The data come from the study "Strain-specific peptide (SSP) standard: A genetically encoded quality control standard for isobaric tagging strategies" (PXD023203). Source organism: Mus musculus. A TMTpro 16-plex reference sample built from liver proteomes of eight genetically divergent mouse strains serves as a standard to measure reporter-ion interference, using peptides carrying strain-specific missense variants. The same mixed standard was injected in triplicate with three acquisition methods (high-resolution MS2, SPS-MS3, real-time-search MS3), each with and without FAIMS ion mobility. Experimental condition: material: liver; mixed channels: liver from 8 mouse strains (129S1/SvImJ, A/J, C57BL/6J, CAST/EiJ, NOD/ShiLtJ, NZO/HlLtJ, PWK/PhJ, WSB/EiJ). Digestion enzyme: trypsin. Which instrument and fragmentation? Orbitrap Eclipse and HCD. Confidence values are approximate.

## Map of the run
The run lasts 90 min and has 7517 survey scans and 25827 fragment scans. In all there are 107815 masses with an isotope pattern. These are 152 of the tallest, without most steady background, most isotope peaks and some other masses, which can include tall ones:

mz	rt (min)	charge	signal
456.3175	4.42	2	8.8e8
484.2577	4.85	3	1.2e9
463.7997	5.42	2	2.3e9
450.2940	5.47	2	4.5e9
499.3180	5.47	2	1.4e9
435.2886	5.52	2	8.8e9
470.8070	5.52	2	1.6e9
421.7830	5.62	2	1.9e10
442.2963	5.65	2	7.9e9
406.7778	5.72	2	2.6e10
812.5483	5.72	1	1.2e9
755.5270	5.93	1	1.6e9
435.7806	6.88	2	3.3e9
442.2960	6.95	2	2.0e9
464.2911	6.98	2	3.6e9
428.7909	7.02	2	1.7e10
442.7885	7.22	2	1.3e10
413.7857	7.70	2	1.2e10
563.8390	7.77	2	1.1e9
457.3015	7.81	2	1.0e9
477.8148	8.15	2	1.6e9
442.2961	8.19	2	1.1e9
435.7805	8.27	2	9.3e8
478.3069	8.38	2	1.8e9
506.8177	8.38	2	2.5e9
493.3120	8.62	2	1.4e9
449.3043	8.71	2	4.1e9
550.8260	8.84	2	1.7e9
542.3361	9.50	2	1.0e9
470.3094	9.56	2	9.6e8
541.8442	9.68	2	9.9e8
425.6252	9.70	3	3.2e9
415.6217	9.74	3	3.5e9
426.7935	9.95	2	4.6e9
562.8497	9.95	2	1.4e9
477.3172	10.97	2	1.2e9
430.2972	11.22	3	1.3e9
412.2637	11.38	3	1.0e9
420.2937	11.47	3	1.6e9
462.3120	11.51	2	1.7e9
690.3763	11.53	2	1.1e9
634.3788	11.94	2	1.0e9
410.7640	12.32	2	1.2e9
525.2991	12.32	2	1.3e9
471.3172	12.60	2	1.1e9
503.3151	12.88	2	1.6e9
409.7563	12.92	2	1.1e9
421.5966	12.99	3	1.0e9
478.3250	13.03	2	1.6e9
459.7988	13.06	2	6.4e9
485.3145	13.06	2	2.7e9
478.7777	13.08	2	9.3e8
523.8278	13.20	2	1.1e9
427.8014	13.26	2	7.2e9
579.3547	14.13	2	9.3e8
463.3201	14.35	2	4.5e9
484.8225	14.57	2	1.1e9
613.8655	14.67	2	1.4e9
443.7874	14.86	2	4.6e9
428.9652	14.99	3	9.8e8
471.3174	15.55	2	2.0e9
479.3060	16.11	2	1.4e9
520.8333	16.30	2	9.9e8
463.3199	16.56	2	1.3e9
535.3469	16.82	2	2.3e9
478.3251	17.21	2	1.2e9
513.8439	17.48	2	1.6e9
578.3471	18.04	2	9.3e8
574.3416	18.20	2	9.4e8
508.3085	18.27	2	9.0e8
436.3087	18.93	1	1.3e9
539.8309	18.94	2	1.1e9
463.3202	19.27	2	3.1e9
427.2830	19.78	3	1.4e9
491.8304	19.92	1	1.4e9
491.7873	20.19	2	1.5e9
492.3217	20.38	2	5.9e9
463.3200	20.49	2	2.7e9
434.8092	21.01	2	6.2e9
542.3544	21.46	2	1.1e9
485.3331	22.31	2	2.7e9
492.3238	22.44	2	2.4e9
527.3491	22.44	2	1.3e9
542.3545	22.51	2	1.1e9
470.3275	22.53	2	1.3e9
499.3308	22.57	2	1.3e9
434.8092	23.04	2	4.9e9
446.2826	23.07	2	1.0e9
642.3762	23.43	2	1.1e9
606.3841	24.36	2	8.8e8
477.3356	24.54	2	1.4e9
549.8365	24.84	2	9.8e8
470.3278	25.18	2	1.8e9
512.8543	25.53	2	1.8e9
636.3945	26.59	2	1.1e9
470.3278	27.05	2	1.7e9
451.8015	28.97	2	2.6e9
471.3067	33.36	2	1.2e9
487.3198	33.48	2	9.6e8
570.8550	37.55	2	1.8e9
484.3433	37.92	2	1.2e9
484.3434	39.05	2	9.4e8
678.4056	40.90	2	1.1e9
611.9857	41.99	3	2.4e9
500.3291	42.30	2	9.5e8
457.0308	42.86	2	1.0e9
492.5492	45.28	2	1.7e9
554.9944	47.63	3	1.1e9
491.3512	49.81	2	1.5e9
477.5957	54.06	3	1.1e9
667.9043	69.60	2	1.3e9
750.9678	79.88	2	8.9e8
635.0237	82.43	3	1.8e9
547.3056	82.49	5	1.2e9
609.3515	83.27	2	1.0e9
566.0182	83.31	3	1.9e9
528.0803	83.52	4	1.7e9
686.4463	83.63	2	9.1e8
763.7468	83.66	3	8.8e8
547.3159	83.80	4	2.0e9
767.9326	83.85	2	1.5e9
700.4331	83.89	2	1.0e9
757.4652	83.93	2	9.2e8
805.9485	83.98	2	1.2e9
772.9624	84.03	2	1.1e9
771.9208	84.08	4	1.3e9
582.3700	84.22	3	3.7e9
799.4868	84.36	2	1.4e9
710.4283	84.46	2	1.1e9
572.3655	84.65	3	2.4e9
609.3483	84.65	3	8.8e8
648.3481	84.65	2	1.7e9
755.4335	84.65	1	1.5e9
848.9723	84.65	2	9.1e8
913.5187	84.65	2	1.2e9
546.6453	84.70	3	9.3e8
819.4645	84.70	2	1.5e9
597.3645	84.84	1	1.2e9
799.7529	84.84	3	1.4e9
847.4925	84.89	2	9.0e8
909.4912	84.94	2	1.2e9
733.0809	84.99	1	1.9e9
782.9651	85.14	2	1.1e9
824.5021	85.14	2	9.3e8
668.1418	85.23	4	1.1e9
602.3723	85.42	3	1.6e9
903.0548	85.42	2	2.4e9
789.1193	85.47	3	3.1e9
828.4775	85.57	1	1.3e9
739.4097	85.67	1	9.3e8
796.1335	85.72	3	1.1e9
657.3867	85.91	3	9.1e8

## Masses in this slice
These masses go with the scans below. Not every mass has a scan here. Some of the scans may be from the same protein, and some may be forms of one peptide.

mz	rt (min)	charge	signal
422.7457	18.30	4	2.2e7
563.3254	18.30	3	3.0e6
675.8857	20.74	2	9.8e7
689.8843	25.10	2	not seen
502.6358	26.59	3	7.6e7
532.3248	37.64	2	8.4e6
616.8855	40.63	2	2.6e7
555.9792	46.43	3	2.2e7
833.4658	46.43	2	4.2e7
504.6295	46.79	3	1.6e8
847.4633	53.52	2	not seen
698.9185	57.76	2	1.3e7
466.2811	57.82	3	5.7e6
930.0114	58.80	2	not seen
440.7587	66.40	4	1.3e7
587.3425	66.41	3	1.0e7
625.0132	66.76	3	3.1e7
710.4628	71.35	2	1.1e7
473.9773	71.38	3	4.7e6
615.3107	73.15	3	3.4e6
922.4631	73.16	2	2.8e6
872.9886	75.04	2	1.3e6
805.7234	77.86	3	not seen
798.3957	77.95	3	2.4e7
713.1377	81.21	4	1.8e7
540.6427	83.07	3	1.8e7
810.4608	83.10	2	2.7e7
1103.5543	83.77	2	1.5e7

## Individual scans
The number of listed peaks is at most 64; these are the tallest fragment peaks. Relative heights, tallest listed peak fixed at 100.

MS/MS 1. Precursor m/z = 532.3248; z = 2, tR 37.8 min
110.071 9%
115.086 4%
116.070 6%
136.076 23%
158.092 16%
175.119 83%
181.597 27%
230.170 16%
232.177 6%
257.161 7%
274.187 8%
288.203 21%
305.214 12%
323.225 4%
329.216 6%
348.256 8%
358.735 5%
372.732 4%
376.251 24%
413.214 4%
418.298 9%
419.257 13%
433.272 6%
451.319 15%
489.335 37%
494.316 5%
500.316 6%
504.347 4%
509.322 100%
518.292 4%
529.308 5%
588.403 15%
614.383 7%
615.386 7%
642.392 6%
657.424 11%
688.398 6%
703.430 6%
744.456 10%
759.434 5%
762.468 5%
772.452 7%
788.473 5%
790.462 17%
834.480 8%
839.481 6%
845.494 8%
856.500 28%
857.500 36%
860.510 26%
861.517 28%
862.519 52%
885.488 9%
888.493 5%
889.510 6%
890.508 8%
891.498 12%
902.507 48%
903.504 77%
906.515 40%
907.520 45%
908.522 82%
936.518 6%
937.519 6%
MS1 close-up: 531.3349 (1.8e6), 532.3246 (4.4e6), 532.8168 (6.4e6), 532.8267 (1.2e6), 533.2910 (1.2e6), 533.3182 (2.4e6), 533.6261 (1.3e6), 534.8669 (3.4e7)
Fragment matches:
  175.119 y1
  274.187 y2
  688.398 y6
  376.251 b1
  489.335 b2
  588.403 b3
  703.430 b4
  790.462 b5
  158.092 y1-NH3
  257.161 y2-NH3
  772.452 b5-H2O
  348.256 a1
  762.468 a5
  305.214 tag ion
Best hit: (tmtpro)-ALVS(fo)SVR
Confidence in the match: 50%
Runners-up: (tmtpro)-ALVSS(fo)VR (35%)
From: Albumin (Alb, P07724)

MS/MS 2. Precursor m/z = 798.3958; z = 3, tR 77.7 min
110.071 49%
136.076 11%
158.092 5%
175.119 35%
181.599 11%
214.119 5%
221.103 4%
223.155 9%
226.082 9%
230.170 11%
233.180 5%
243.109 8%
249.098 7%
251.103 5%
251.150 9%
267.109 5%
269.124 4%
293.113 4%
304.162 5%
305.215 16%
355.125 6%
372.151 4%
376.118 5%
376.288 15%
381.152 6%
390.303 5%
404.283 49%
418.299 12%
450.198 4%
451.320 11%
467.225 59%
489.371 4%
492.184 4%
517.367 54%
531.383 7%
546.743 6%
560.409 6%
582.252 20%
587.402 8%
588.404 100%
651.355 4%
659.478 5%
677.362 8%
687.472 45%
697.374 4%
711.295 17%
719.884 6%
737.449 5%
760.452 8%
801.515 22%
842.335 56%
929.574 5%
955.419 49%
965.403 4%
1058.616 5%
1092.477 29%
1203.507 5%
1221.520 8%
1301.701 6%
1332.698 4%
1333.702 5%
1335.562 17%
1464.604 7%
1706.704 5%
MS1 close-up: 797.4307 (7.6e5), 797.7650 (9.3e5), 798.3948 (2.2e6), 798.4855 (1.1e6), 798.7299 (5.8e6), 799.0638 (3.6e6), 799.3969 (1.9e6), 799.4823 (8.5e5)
Fragment matches:
  175.119 y1
  304.162 y2
  467.225 y3
  582.252 y4
  711.295 y5
  842.335 y6
  955.419 y7
  1092.477 y8
  546.743 y8(2+)
  1221.520 y9
  1335.562 y10
  1464.604 y11
  1706.704 y13
  404.283 b1
  517.367 b2
  588.404 b3
  687.472 b4
  801.515 b5
  929.574 b6
  1058.616 b7
  1301.701 b9
  719.884 b10(2+)
  158.092 y1-NH3
  450.198 y3-NH3
  1203.507 y9-H2O
  376.288 a1
  489.371 a2
  560.409 a3
  659.478 a4
  214.119 internal-VN
  223.155 internal-HL-CO
  243.109 internal-NQ
  249.098 internal-EH-H2O
  251.150 internal-HL
  267.109 internal-EH
  293.113 internal-YE
  372.151 internal-NQE
  376.118 internal-MED
  381.152 internal-NEH
  110.071 Imm-H
  136.076 Imm-Y
  305.215 tag ion
Best hit: (tmtpro)-VLAVNQENEHLMEDYER
Confidence in the match: 99%
From: Alpha-actinin-4 (Actn4, P57780)

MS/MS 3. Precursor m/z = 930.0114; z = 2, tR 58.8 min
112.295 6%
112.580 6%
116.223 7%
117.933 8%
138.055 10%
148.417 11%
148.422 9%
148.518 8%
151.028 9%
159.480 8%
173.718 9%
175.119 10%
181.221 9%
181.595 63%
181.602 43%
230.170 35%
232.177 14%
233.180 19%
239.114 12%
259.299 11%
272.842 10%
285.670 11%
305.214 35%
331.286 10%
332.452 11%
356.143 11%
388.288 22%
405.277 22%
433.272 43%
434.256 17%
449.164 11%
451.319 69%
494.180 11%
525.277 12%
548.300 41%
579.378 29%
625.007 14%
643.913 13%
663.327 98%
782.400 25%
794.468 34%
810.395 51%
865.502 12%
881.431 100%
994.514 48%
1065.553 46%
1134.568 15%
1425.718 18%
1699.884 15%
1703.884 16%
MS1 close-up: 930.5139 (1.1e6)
Fragment matches:
  451.319 y1
  579.378 y2
  794.468 y4
  865.502 y5
  433.272 b1
  548.300 b2
  663.327 b3
  810.395 b4
  881.431 b5
  994.514 b6
  1065.553 b7
  1134.568 b8-H2O
  405.277 a1
  782.400 a4
  449.164 internal-DDFA
  305.214 tag ion
Best hit: (tmtpro)-QDDFALASQQK(tmtpro)
Confidence in the match: 99%
From: 3-ketoacyl-CoA thiolase A, peroxisomal (Acaa1a, Q921H8)

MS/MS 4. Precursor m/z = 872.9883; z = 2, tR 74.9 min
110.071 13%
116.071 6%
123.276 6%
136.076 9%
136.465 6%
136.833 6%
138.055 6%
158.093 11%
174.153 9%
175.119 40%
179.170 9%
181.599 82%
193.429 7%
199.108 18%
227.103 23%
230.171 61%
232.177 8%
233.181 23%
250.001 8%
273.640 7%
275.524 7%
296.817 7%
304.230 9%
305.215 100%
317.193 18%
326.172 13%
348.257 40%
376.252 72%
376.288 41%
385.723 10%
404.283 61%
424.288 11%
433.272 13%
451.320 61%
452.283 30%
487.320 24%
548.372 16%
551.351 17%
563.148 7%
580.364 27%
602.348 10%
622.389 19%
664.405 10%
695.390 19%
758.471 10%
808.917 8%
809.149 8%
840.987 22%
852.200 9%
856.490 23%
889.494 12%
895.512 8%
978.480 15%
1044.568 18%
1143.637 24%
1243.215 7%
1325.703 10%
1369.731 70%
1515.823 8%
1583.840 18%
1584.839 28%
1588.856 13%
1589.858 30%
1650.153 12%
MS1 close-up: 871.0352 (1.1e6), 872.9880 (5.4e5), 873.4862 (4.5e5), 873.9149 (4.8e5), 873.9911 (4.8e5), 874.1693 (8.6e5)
Fragment matches:
  175.119 y1
  317.193 y3
  856.490 y8
  1044.568 y10
  1143.637 y11
  1369.731 y13
  376.252 b1
  602.348 b3
  889.494 b6
  158.093 y1-NH3
  348.257 a1
  326.172 internal-PQ(deam)V
  305.215 tag ion
Best hit: (tmtpro)-APQ(deam)VSTPTLVEAAR
Confidence in the match: 50%
From: Albumin (Alb, P07724), if the peptide is right

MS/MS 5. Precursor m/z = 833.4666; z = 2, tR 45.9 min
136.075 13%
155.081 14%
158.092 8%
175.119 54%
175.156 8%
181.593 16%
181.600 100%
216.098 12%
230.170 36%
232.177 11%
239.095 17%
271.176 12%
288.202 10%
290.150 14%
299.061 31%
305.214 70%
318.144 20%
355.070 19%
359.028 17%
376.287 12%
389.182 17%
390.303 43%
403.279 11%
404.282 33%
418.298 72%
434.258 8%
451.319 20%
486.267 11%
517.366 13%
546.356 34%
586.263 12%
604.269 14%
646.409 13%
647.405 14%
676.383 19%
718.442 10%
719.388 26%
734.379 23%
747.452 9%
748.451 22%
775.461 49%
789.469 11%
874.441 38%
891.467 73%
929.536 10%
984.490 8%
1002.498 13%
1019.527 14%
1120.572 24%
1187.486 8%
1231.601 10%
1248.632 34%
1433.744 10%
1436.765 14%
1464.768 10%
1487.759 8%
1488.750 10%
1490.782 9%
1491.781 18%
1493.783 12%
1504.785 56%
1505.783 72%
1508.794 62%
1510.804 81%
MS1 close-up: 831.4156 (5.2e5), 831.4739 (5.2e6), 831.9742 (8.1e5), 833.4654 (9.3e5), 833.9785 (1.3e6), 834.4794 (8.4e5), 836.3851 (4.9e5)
Fragment matches:
  175.119 y1
  288.202 y2
  891.467 y8
  1019.527 y9
  1120.572 y10
  1248.632 y11
  418.298 b1
  546.356 b2
  647.405 b3
  775.461 b4
  929.536 b6
  158.092 y1-NH3
  271.176 y2-NH3
  486.267 y4-NH3
  719.388 y6-H2O
  874.441 y8-NH3
  1002.498 y9-NH3
  1231.601 y11-NH3
  390.303 a1
  318.144 internal-PGY
  389.182 internal-PGYA
  604.269 internal-PGYANT
  136.075 Imm-Y
  305.214 tag ion
Best hit: (tmtpro)-IQTQPGYANTLR
Confidence in the match: 99%
From: Solute carrier family 25 member 3 (Slc25a3, Q8VEM8)

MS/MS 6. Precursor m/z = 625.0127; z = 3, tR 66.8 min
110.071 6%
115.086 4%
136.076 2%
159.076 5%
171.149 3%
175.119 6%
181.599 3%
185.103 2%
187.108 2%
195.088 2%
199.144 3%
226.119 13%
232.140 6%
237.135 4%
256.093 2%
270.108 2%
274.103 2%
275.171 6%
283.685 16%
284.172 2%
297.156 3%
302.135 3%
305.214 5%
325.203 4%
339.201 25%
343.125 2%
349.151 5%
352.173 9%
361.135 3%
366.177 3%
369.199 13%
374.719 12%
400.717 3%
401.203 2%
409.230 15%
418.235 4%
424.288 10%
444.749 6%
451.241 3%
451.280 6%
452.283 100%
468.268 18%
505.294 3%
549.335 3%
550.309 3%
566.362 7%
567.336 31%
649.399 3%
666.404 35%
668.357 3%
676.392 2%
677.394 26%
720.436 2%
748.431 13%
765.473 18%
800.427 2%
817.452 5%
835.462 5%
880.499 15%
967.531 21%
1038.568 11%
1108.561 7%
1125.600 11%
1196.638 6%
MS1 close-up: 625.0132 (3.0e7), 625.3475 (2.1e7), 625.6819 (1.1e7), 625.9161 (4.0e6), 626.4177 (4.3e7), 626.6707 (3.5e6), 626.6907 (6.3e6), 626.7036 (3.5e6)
Fragment matches:
  175.119 y1
  232.140 y2
  369.199 y3
  185.103 y3(2+)
  468.268 y4
  567.336 y5
  284.172 y5(2+)
  666.404 y6
  765.473 y7
  880.499 y8
  967.531 y9
  1038.568 y10
  1125.600 y11
  1196.638 y12
  452.283 b1
  549.335 b2
  677.394 b3
  748.431 b4
  835.462 b5
  1108.561 b8
  352.173 y3-NH3
  451.241 y4-NH3
  550.309 y5-NH3
  817.452 b5-H2O
  424.288 a1
  649.399 a3
  720.436 a4
  159.076 internal-AS
  171.149 internal-VV-CO
  195.088 internal-HG
  199.144 internal-VV
  226.119 internal-PQ
  237.135 internal-VH
  256.093 internal-ASD-H2O
  274.103 internal-ASD
  297.156 internal-PQA
  302.135 internal-SDV
  361.135 internal-SASD
  401.203 internal-SDVV
  110.071 Imm-H
  305.214 tag ion
Best hit: (tmtpro)-FPQASASDVVVVHGR
Confidence in the match: 99%
From: 3-ketoacyl-CoA thiolase A, peroxisomal (Acaa1a, Q921H8)

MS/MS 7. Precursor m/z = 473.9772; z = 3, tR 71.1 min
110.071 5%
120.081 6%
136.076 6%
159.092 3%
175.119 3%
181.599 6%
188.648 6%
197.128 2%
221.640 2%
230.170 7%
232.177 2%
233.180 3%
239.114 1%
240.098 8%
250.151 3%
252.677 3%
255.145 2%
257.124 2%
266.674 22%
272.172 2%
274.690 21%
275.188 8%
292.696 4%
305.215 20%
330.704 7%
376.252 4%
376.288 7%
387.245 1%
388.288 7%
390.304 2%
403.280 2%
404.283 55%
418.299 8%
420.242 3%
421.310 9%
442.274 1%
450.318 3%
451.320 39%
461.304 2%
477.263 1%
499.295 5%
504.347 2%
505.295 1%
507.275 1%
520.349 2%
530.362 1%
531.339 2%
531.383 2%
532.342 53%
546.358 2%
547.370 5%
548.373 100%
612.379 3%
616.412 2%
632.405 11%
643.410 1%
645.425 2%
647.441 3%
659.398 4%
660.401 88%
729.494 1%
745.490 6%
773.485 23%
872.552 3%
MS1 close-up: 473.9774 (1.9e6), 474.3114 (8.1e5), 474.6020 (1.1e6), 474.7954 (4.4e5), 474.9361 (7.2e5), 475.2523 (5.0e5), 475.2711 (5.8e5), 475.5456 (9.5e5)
Fragment matches:
  451.320 y1
  548.373 y2
  274.690 y2(2+)
  647.441 y3
  404.283 b1
  532.342 b2
  660.401 b3
  773.485 b4
  872.552 b5
  530.362 y2-H2O
  376.288 a1
  504.347 a2
  632.405 a3
  745.490 a4
  197.128 internal-VP
  257.124 internal-QQ
  305.215 tag ion
Best hit: (tmtpro)-VQQLVPK(tmtpro)
Confidence in the match: 99%
From: Alpha-actinin-4 (Actn4, P57780)

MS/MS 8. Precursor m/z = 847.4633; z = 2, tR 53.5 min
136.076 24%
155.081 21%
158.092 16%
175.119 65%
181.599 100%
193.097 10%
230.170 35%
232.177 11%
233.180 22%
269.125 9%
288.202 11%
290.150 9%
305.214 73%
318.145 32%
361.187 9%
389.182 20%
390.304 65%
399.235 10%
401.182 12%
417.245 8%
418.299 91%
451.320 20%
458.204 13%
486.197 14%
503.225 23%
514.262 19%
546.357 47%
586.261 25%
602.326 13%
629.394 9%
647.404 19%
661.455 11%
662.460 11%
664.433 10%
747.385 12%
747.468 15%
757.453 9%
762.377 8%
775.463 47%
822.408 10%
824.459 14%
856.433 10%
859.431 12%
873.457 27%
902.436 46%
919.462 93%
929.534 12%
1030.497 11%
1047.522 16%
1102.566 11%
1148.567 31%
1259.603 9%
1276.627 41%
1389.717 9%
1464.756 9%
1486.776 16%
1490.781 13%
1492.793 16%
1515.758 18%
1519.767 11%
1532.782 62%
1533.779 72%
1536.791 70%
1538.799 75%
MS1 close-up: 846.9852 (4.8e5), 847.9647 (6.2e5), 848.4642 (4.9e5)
Relative to scan 5, this peptide measures about 27.99 Da heavier. The peaks in common include that scan's b1, b2, b3, b4, b6, y1 and y2. Moved by the same mass: that scan's y8 to 919.462, y9 to 1047.522, y10 to 1148.567, y11 to 1276.627.
Fragment matches:
  175.119 y1
  288.202 y2
  417.245 y3
  602.326 y5
  822.408 y7
  919.462 y8
  1047.522 y9
  1148.567 y10
  1276.627 y11
  418.299 b1
  546.357 b2
  647.404 b3
  775.463 b4
  929.534 b6
  158.092 y1-NH3
  399.235 y3-H2O
  514.262 y4-NH3
  747.385 y6-H2O
  902.436 y8-NH3
  1030.497 y9-NH3
  1259.603 y11-NH3
  629.394 b3-H2O
  757.453 b4-H2O
  390.304 a1
  747.468 a4
  155.081 internal-PG
  318.145 internal-PGY
  389.182 internal-PGYA
  503.225 internal-PGYAN
  136.076 Imm-Y
  305.214 tag ion
Best hit: (tmtpro)-IQTQPGYANT(fo)LR
Confidence in the match: 90%
From: Solute carrier family 25 member 3 (Slc25a3, Q8VEM8)

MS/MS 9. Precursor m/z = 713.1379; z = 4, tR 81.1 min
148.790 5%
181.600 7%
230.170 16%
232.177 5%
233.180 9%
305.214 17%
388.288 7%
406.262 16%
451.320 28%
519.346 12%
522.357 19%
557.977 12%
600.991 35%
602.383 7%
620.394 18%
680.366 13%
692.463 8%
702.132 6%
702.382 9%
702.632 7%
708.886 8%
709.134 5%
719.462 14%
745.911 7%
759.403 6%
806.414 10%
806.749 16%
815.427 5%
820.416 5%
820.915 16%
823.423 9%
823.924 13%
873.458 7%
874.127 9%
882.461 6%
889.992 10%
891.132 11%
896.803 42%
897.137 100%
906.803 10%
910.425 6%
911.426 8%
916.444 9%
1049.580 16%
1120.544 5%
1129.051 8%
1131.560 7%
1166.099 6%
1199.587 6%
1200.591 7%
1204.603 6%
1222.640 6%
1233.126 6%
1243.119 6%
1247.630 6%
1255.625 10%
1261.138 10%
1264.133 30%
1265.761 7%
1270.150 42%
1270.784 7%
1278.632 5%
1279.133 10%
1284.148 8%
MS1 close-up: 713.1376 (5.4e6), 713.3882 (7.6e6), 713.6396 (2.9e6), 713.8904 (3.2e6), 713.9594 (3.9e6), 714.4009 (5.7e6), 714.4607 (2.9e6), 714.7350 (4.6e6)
Fragment matches: nothing assigned
Best hit: unidentified

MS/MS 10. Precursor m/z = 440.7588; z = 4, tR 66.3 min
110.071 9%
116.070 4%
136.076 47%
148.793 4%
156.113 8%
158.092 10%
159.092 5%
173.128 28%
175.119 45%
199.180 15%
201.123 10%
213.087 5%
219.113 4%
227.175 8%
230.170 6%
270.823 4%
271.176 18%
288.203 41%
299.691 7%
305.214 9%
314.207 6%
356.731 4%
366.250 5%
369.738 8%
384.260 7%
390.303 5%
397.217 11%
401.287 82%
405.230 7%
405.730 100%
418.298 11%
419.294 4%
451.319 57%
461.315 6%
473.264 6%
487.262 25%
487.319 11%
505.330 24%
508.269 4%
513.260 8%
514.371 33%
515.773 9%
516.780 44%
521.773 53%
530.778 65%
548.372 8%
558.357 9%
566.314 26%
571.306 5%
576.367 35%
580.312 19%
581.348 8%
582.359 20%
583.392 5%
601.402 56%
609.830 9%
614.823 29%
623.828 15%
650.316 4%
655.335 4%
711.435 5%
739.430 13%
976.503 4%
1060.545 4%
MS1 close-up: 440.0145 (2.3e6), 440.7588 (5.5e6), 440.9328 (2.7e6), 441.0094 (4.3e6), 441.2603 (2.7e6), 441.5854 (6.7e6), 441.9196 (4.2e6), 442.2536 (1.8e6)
Fragment matches:
  175.119 y1
  288.203 y2
  401.287 y3
  514.371 y4
  601.402 y5
  461.315 b1
  299.691 b2(2+)
  405.730 b4(2+)
  270.823 b4(3+)
  487.262 b5(2+)
  1060.545 b6
  530.778 b6(2+)
  580.312 b7(2+)
  623.828 b8(2+)
  158.092 y1-NH3
  271.176 y2-NH3
  384.260 y3-NH3
  583.392 y5-H2O
  581.348 b2-NH3
  397.217 b4-NH3(2+)
  521.773 b6-H2O(2+)
  571.306 b7-H2O(2+)
  614.823 b8-H2O(2+)
  173.128 internal-SL-CO
  199.180 internal-LL-CO
  201.123 internal-SL
  213.087 internal-PD
  227.175 internal-LL
  314.207 internal-SLL
  110.071 Imm-H
  136.076 Imm-Y
  305.214 tag ion
Best hit: (tmtpro)-RHPDYSVSLLLR
Confidence in the match: 99%
From: Albumin (Alb, P07724)

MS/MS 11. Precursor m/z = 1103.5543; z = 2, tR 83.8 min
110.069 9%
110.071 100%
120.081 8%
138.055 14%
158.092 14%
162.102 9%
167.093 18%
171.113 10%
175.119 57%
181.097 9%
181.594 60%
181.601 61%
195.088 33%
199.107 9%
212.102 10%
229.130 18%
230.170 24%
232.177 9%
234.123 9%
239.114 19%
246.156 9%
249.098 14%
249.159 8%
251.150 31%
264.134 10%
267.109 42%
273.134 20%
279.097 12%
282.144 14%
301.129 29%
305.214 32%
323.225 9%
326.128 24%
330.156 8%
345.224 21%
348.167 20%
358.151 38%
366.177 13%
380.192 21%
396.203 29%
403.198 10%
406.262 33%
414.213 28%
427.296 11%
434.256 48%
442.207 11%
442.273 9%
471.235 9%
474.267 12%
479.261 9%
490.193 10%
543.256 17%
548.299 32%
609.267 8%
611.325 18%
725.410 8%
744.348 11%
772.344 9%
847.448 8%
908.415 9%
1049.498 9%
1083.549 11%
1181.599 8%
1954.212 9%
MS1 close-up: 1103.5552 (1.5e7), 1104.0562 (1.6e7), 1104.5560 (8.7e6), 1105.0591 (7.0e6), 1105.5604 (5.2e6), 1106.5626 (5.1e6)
Fragment matches:
  175.119 y1
  246.156 y2
  345.224 y3
  474.267 y4
  611.325 y5
  434.256 b1
  548.299 b2
  847.448 b5
  158.092 y1-NH3
  229.130 y2-NH3
  406.262 a1
  326.128 internal-MGH
  348.167 internal-HEV-H2O
  358.151 internal-GHY
  366.177 internal-HEV
  380.192 internal-LHE
  414.213 internal-HYL
  471.235 internal-GHYL
  479.261 internal-LHEV
  543.256 internal-YLHE
  110.071 Imm-H
  120.081 Imm-F
  305.214 tag ion
Best hit: (tmtpro)-ENPTTFMGHYLHEVAR
Confidence in the match: 99%
From: Albumin (Alb, P07724)

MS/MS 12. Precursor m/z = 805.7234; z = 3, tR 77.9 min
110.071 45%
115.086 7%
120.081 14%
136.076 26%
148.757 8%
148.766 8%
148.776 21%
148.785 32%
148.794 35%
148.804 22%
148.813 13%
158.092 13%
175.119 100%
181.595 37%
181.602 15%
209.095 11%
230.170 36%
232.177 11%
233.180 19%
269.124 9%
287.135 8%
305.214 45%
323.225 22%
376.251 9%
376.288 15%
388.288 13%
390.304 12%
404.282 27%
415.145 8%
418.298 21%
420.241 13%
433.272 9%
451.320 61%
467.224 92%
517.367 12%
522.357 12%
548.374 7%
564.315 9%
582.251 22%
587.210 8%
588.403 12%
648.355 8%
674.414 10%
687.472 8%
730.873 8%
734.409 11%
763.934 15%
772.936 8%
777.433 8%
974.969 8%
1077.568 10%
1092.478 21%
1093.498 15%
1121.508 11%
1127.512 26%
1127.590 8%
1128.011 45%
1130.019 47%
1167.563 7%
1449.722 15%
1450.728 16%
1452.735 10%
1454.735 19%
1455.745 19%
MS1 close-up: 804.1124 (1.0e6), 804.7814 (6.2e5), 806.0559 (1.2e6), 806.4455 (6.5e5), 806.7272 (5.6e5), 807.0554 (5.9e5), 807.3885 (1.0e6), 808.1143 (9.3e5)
Compared with scan 2, this peptide measures about 21.98 Da heavier. The peaks in common include scan 2's b1, b2, b3, b4, y1, y3, y4 and y8. Shifted by that mass, divided by the ion's charge: scan 2's b10(2+) to 730.873.
Fragment matches:
  175.119 y1
  467.224 y3
  582.251 y4
  1092.478 y8
  404.282 b1
  517.367 b2
  588.403 b3
  687.472 b4
  730.873 b10(2+)
  974.969 b14(2+)
  158.092 y1-NH3
  287.135 y2-NH3
  376.288 a1
  110.071 Imm-H
  136.076 Imm-Y
  305.214 tag ion
Best hit: (tmtpro)-VLAVNQENEHLMEDYER plus a sodium ion in place of a proton (+21.982 Da), site not determined
Confidence in the match: 90%
From: Alpha-actinin-4 (Actn4, P57780)

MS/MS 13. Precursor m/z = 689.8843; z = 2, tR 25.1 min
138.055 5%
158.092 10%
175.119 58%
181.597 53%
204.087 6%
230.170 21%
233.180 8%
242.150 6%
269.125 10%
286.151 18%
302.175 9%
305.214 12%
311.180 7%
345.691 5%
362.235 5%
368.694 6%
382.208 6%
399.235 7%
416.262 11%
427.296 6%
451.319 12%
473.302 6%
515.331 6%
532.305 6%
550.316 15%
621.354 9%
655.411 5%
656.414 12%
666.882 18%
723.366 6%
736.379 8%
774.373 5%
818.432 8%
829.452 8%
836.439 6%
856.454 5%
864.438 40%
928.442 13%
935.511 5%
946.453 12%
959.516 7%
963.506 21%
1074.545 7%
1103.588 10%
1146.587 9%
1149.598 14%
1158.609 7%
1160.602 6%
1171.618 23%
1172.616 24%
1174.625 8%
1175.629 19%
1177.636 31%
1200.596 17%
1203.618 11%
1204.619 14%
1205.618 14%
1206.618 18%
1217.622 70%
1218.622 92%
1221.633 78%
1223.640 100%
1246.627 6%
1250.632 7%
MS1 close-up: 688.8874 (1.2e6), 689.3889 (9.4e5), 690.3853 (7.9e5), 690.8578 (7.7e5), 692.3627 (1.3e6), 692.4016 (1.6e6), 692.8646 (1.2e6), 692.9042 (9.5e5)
Fragment matches:
  175.119 y1
  416.262 y3
  515.331 y4
  829.452 y7
  362.235 b1
  550.316 b3
  621.354 b4
  736.379 b5
  864.438 b6
  963.506 b7
  158.092 y1-NH3
  286.151 y2-NH3
  399.235 y3-NH3
  532.305 b3-H2O
  836.439 a6
  935.511 a7
  305.214 tag ion
Best hit: (tmtpro)-GSTAS(fo)QVLQR
Confidence in the match: 90%
From: Solute carrier family 25 member 3 (Slc25a3, Q8VEM8)

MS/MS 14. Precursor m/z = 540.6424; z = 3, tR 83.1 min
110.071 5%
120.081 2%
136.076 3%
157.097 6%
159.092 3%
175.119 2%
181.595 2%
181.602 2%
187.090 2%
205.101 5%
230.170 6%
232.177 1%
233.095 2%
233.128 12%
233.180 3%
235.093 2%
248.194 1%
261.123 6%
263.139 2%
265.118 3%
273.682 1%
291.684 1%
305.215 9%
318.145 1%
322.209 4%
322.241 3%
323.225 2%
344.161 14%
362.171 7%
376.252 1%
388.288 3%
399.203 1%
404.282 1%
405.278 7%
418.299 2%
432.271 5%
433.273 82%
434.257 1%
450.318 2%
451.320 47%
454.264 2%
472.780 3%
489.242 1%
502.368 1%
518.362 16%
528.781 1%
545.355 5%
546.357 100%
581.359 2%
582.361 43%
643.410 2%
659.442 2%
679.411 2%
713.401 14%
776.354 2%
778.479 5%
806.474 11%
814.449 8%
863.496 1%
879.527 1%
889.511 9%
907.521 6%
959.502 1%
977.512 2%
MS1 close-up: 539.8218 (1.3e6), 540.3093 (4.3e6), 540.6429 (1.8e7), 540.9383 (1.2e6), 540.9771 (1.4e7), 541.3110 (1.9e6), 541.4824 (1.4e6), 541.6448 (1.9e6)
Fragment matches:
  451.320 y1
  582.361 y2
  291.684 y2(2+)
  713.401 y3
  814.449 y4
  977.512 y5
  433.273 b1
  546.357 b2
  643.410 b3
  806.474 b4
  907.521 b5
  959.502 y5-H2O
  528.781 y6-H2O(2+)
  889.511 b5-H2O
  405.278 a1
  518.362 a2
  778.479 a4
  879.527 a5
  205.101 internal-TM-CO
  233.095 internal-TM
  233.128 internal-PY-CO
  261.123 internal-PY
  265.118 internal-YT
  344.161 internal-PYT-H2O
  362.171 internal-PYT
  136.076 Imm-Y
  305.215 tag ion
Best hit: (tmtpro)-QIPYTMMK(tmtpro)
Confidence in the match: 99%
From: Solute carrier family 25 member 3 (Slc25a3, Q8VEM8)

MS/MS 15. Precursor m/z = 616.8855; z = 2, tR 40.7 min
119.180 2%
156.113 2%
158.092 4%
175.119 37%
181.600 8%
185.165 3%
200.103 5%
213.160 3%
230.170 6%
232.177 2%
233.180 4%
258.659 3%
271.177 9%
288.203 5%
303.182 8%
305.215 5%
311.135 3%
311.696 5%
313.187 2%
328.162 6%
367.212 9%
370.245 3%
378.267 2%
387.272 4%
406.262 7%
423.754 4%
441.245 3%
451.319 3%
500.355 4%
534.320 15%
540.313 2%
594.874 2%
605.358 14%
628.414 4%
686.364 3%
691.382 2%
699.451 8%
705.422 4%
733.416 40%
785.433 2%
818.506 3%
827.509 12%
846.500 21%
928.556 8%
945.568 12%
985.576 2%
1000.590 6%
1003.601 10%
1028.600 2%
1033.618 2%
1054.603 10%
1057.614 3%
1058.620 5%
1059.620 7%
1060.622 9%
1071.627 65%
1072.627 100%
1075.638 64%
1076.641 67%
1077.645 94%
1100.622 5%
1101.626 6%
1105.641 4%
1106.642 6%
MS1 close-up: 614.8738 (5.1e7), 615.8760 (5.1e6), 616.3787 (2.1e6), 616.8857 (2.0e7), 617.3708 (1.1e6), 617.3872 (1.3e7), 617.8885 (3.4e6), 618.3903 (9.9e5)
Fragment matches:
  175.119 y1
  288.203 y2
  387.272 y3
  500.355 y4
  628.414 y5
  699.451 y6
  827.509 y7
  406.262 b1
  534.320 b2
  605.358 b3
  733.416 b4
  846.500 b5
  945.568 b6
  158.092 y1-NH3
  271.177 y2-NH3
  370.245 y3-NH3
  378.267 a1
  705.422 a4
  818.506 a5
  313.187 internal-AQI
  328.162 internal-QAQ
  441.245 internal-QAQI
  305.215 tag ion
Best hit: (tmtpro)-TQAQIVLR
Confidence in the match: 99%
From: Aldo-keto reductase family 1 member D1 (Akr1d1, Q8VCX1)

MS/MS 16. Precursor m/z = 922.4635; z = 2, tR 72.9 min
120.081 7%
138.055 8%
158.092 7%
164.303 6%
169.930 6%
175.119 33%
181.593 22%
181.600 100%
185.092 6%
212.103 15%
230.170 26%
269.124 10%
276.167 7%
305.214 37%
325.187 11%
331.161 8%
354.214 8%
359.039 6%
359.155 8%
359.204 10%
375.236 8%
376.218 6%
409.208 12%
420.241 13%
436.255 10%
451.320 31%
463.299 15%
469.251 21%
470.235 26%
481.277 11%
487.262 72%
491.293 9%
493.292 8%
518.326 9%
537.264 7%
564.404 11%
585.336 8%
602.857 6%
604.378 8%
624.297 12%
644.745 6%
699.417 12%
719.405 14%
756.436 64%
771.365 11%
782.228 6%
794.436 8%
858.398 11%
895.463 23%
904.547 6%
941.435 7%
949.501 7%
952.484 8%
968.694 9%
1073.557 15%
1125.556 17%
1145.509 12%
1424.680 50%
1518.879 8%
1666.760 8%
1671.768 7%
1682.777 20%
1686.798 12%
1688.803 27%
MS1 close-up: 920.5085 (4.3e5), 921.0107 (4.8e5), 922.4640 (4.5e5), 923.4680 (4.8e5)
Fragment matches:
  175.119 y1
  276.167 y2
  375.236 y3
  699.417 y6
  756.436 y7
  1073.557 y10
  1424.680 y13
  420.241 b1
  624.297 b3
  771.365 b4
  858.398 b5
  1145.509 b8
  158.092 y1-NH3
  585.336 y5-NH3
  941.435 b6-H2O
  493.292 a2
  269.124 internal-GPN
  325.187 internal-PNL
  120.081 Imm-F
  305.214 tag ion
Best hit: (tmtpro)-DTCFSTEGPNLVTR
Confidence in the match: 99%
From: Albumin (Alb, P07724)

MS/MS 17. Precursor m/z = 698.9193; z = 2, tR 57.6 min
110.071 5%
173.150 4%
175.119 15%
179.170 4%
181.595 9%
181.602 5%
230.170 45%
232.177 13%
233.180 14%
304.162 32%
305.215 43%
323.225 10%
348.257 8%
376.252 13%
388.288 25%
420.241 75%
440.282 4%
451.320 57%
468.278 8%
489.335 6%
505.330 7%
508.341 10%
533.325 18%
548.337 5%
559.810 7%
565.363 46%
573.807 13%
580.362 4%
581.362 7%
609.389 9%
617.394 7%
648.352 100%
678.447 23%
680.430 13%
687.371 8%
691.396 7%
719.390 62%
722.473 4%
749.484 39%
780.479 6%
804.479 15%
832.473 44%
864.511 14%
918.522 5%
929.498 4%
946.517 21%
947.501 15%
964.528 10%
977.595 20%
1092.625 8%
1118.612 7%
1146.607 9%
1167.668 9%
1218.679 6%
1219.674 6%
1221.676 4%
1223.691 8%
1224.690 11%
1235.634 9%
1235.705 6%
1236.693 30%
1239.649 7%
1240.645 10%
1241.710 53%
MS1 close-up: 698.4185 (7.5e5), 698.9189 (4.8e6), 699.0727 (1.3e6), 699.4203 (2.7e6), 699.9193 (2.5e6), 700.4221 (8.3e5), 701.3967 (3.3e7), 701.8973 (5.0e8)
Fragment matches:
  451.320 y1
  565.363 y2
  678.447 y3
  749.484 y4
  864.511 y5
  977.595 y6
  420.241 b1
  533.325 b2
  648.352 b3
  719.390 b4
  832.473 b5
  946.517 b6
  548.337 y2-NH3
  929.498 b6-NH3
  505.330 a2
  691.396 a4
  804.479 a5
  918.522 a6
  305.215 tag ion
Best hit: (tmtpro)-DIDALNK(tmtpro)
Confidence in the match: 98%
From: Aldo-keto reductase family 1 member D1 (Akr1d1, Q8VCX1)

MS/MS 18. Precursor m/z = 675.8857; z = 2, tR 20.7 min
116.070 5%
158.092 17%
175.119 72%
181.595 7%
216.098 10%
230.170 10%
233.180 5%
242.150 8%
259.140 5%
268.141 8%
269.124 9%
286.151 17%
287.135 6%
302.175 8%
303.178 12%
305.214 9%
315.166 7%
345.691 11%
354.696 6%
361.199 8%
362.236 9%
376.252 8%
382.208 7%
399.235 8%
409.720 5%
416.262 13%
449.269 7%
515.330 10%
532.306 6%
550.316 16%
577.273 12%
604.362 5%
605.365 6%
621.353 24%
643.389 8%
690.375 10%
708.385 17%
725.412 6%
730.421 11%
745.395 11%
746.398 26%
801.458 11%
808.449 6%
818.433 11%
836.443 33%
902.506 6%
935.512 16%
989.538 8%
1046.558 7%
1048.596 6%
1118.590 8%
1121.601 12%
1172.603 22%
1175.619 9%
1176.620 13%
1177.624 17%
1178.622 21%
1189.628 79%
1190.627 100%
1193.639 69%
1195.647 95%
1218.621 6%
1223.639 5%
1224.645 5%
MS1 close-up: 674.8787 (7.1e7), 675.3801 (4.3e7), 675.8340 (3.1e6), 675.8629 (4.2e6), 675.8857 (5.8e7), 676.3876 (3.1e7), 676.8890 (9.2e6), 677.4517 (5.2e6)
Against scan 13, this peptide measures about 28.00 Da lighter. The peaks in common include scan 13's b1, b3, b4, y1, y3 and y4. Moved by the same mass: scan 13's b5 to 708.385, b6 to 836.443, b7 to 935.512, y7 to 801.458.
Fragment matches:
  175.119 y1
  303.178 y2
  416.262 y3
  515.330 y4
  643.389 y5
  730.421 y6
  801.458 y7
  902.506 y8
  989.538 y9
  362.236 b1
  449.269 b2
  550.316 b3
  621.353 b4
  708.385 b5
  836.443 b6
  935.512 b7
  1048.596 b8
  158.092 y1-NH3
  286.151 y2-NH3
  399.235 y3-NH3
  532.306 b3-H2O
  690.375 b5-H2O
  818.433 b6-H2O
  808.449 a6
  269.124 internal-ASQ-H2O
  287.135 internal-ASQ
  315.166 internal-SQV
  305.214 tag ion
Best hit: (tmtpro)-GSTASQVLQR
Confidence in the match: 99%
From: Solute carrier family 25 member 3 (Slc25a3, Q8VEM8)

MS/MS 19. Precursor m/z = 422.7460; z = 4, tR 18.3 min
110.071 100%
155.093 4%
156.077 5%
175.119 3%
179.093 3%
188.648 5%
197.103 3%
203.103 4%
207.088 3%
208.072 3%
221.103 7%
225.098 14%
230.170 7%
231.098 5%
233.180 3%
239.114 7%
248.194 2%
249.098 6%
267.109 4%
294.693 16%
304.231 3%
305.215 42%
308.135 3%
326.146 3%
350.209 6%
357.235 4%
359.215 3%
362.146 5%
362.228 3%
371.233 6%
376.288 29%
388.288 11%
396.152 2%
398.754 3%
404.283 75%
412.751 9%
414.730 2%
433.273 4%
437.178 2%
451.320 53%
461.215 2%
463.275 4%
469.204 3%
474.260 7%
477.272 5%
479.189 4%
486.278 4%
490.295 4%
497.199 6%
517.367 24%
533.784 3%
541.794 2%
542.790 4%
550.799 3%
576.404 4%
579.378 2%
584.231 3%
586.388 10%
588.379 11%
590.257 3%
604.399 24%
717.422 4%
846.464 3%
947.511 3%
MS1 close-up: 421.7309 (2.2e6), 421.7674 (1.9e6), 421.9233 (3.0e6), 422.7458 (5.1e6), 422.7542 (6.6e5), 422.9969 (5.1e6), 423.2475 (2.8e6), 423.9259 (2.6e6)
Fragment matches:
  451.320 y1
  588.379 y2
  294.693 y2(2+)
  717.422 y3
  359.215 y3(2+)
  846.464 y4
  947.511 y5
  474.260 y5(2+)
  542.790 y6(2+)
  404.283 b1
  517.367 b2
  604.399 b3
  371.233 b4(2+)
  486.278 b6(2+)
  550.799 b7(2+)
  350.209 y3-H2O(2+)
  414.730 y4-H2O(2+)
  533.784 y6-H2O(2+)
  586.388 b3-H2O
  362.228 b4-H2O(2+)
  412.751 b5-H2O(2+)
  477.272 b6-H2O(2+)
  541.794 b7-H2O(2+)
  376.288 a1
  576.404 a3
  197.103 internal-SH-CO
  203.103 internal-TE-CO
  207.088 internal-SH-H2O
  221.103 internal-HT-H2O
  225.098 internal-SH
  231.098 internal-TE
  239.114 internal-HT
  249.098 internal-EH-H2O
  267.109 internal-EH
  308.135 internal-SHT-H2O
  326.146 internal-SHT
  396.152 internal-EEH
  497.199 internal-HTEE
  110.071 Imm-H
  305.215 tag ion
Best hit: (tmtpro)-VLSHTEEHK(tmtpro)
Confidence in the match: 99%
From: Very-long-chain (3R)-3-hydroxyacyl-CoA dehydratase 2 (Hacd2, Q9D3B1)

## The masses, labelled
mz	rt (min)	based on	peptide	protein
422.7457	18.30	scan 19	(tmtpro)-VLSHTEEHK(tmtpro)	Hacd2
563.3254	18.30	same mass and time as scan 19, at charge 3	(tmtpro)-VLSHTEEHK(tmtpro)	Hacd2
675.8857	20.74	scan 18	(tmtpro)-GSTASQVLQR	Slc25a3
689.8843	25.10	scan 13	(tmtpro)-GSTAS(fo)QVLQR	Slc25a3
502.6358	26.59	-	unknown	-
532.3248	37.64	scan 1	(tmtpro)-ALVS(fo)SVR (site uncertain)	Alb
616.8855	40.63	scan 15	(tmtpro)-TQAQIVLR	Akr1d1
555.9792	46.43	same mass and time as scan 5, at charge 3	(tmtpro)-IQTQPGYANTLR	Slc25a3
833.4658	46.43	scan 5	(tmtpro)-IQTQPGYANTLR	Slc25a3
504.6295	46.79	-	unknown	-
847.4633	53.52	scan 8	(tmtpro)-IQTQPGYANT(fo)LR	Slc25a3
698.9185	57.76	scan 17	(tmtpro)-DIDALNK(tmtpro)	Akr1d1
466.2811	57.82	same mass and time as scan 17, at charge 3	(tmtpro)-DIDALNK(tmtpro)	Akr1d1
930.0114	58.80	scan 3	(tmtpro)-QDDFALASQQK(tmtpro)	Acaa1a
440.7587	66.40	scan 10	(tmtpro)-RHPDYSVSLLLR	Alb
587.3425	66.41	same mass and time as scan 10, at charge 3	(tmtpro)-RHPDYSVSLLLR	Alb
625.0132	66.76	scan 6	(tmtpro)-FPQASASDVVVVHGR	Acaa1a
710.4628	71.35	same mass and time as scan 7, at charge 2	(tmtpro)-VQQLVPK(tmtpro)	Actn4
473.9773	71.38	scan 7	(tmtpro)-VQQLVPK(tmtpro)	Actn4
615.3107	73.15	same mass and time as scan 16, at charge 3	(tmtpro)-DTCFSTEGPNLVTR	Alb
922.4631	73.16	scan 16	(tmtpro)-DTCFSTEGPNLVTR	Alb
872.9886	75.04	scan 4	(tmtpro)-APQ(deam)VSTPTLVEAAR (uncertain)	Alb, if the peptide is right
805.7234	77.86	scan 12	(tmtpro)-VLAVNQENEHLMEDYER and a sodium ion in place of a proton (+21.982 Da), position not fixed by the fragments	Actn4
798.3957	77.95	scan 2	(tmtpro)-VLAVNQENEHLMEDYER	Actn4
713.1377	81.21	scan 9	unknown	-
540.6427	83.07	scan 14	(tmtpro)-QIPYTMMK(tmtpro)	Slc25a3
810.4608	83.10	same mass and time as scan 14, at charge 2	(tmtpro)-QIPYTMMK(tmtpro)	Slc25a3
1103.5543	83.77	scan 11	(tmtpro)-ENPTTFMGHYLHEVAR	Alb

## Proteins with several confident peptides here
- Scans 1, 10, 11 and 16: 4 peptides of Albumin (Alb, P07724). These scans cover residues 153-168, 213-219, 361-372 and 589-602 of its 608 residues. Scan 4 may belong here too.
- Scans 2, 7 and 12: 2 peptides of Alpha-actinin-4 (Actn4, P57780). These scans cover residues 285-301 and 627-633 of its 912 residues.
- Scans 3 and 6: 2 peptides of 3-ketoacyl-CoA thiolase A, peroxisomal (Acaa1a, Q921H8). These scans cover residues 30-44 and 199-209 of its 424 residues.
- Scans 5, 8, 13, 14 and 18: 3 peptides of Solute carrier family 25 member 3 (Slc25a3, Q8VEM8). These scans cover residues 185-196, 222-229 and 291-300 of its 357 residues.
- Scans 15 and 17: 2 peptides of Aldo-keto reductase family 1 member D1 (Akr1d1, Q8VCX1). These scans cover residues 253-260 and 297-303 of its 325 residues.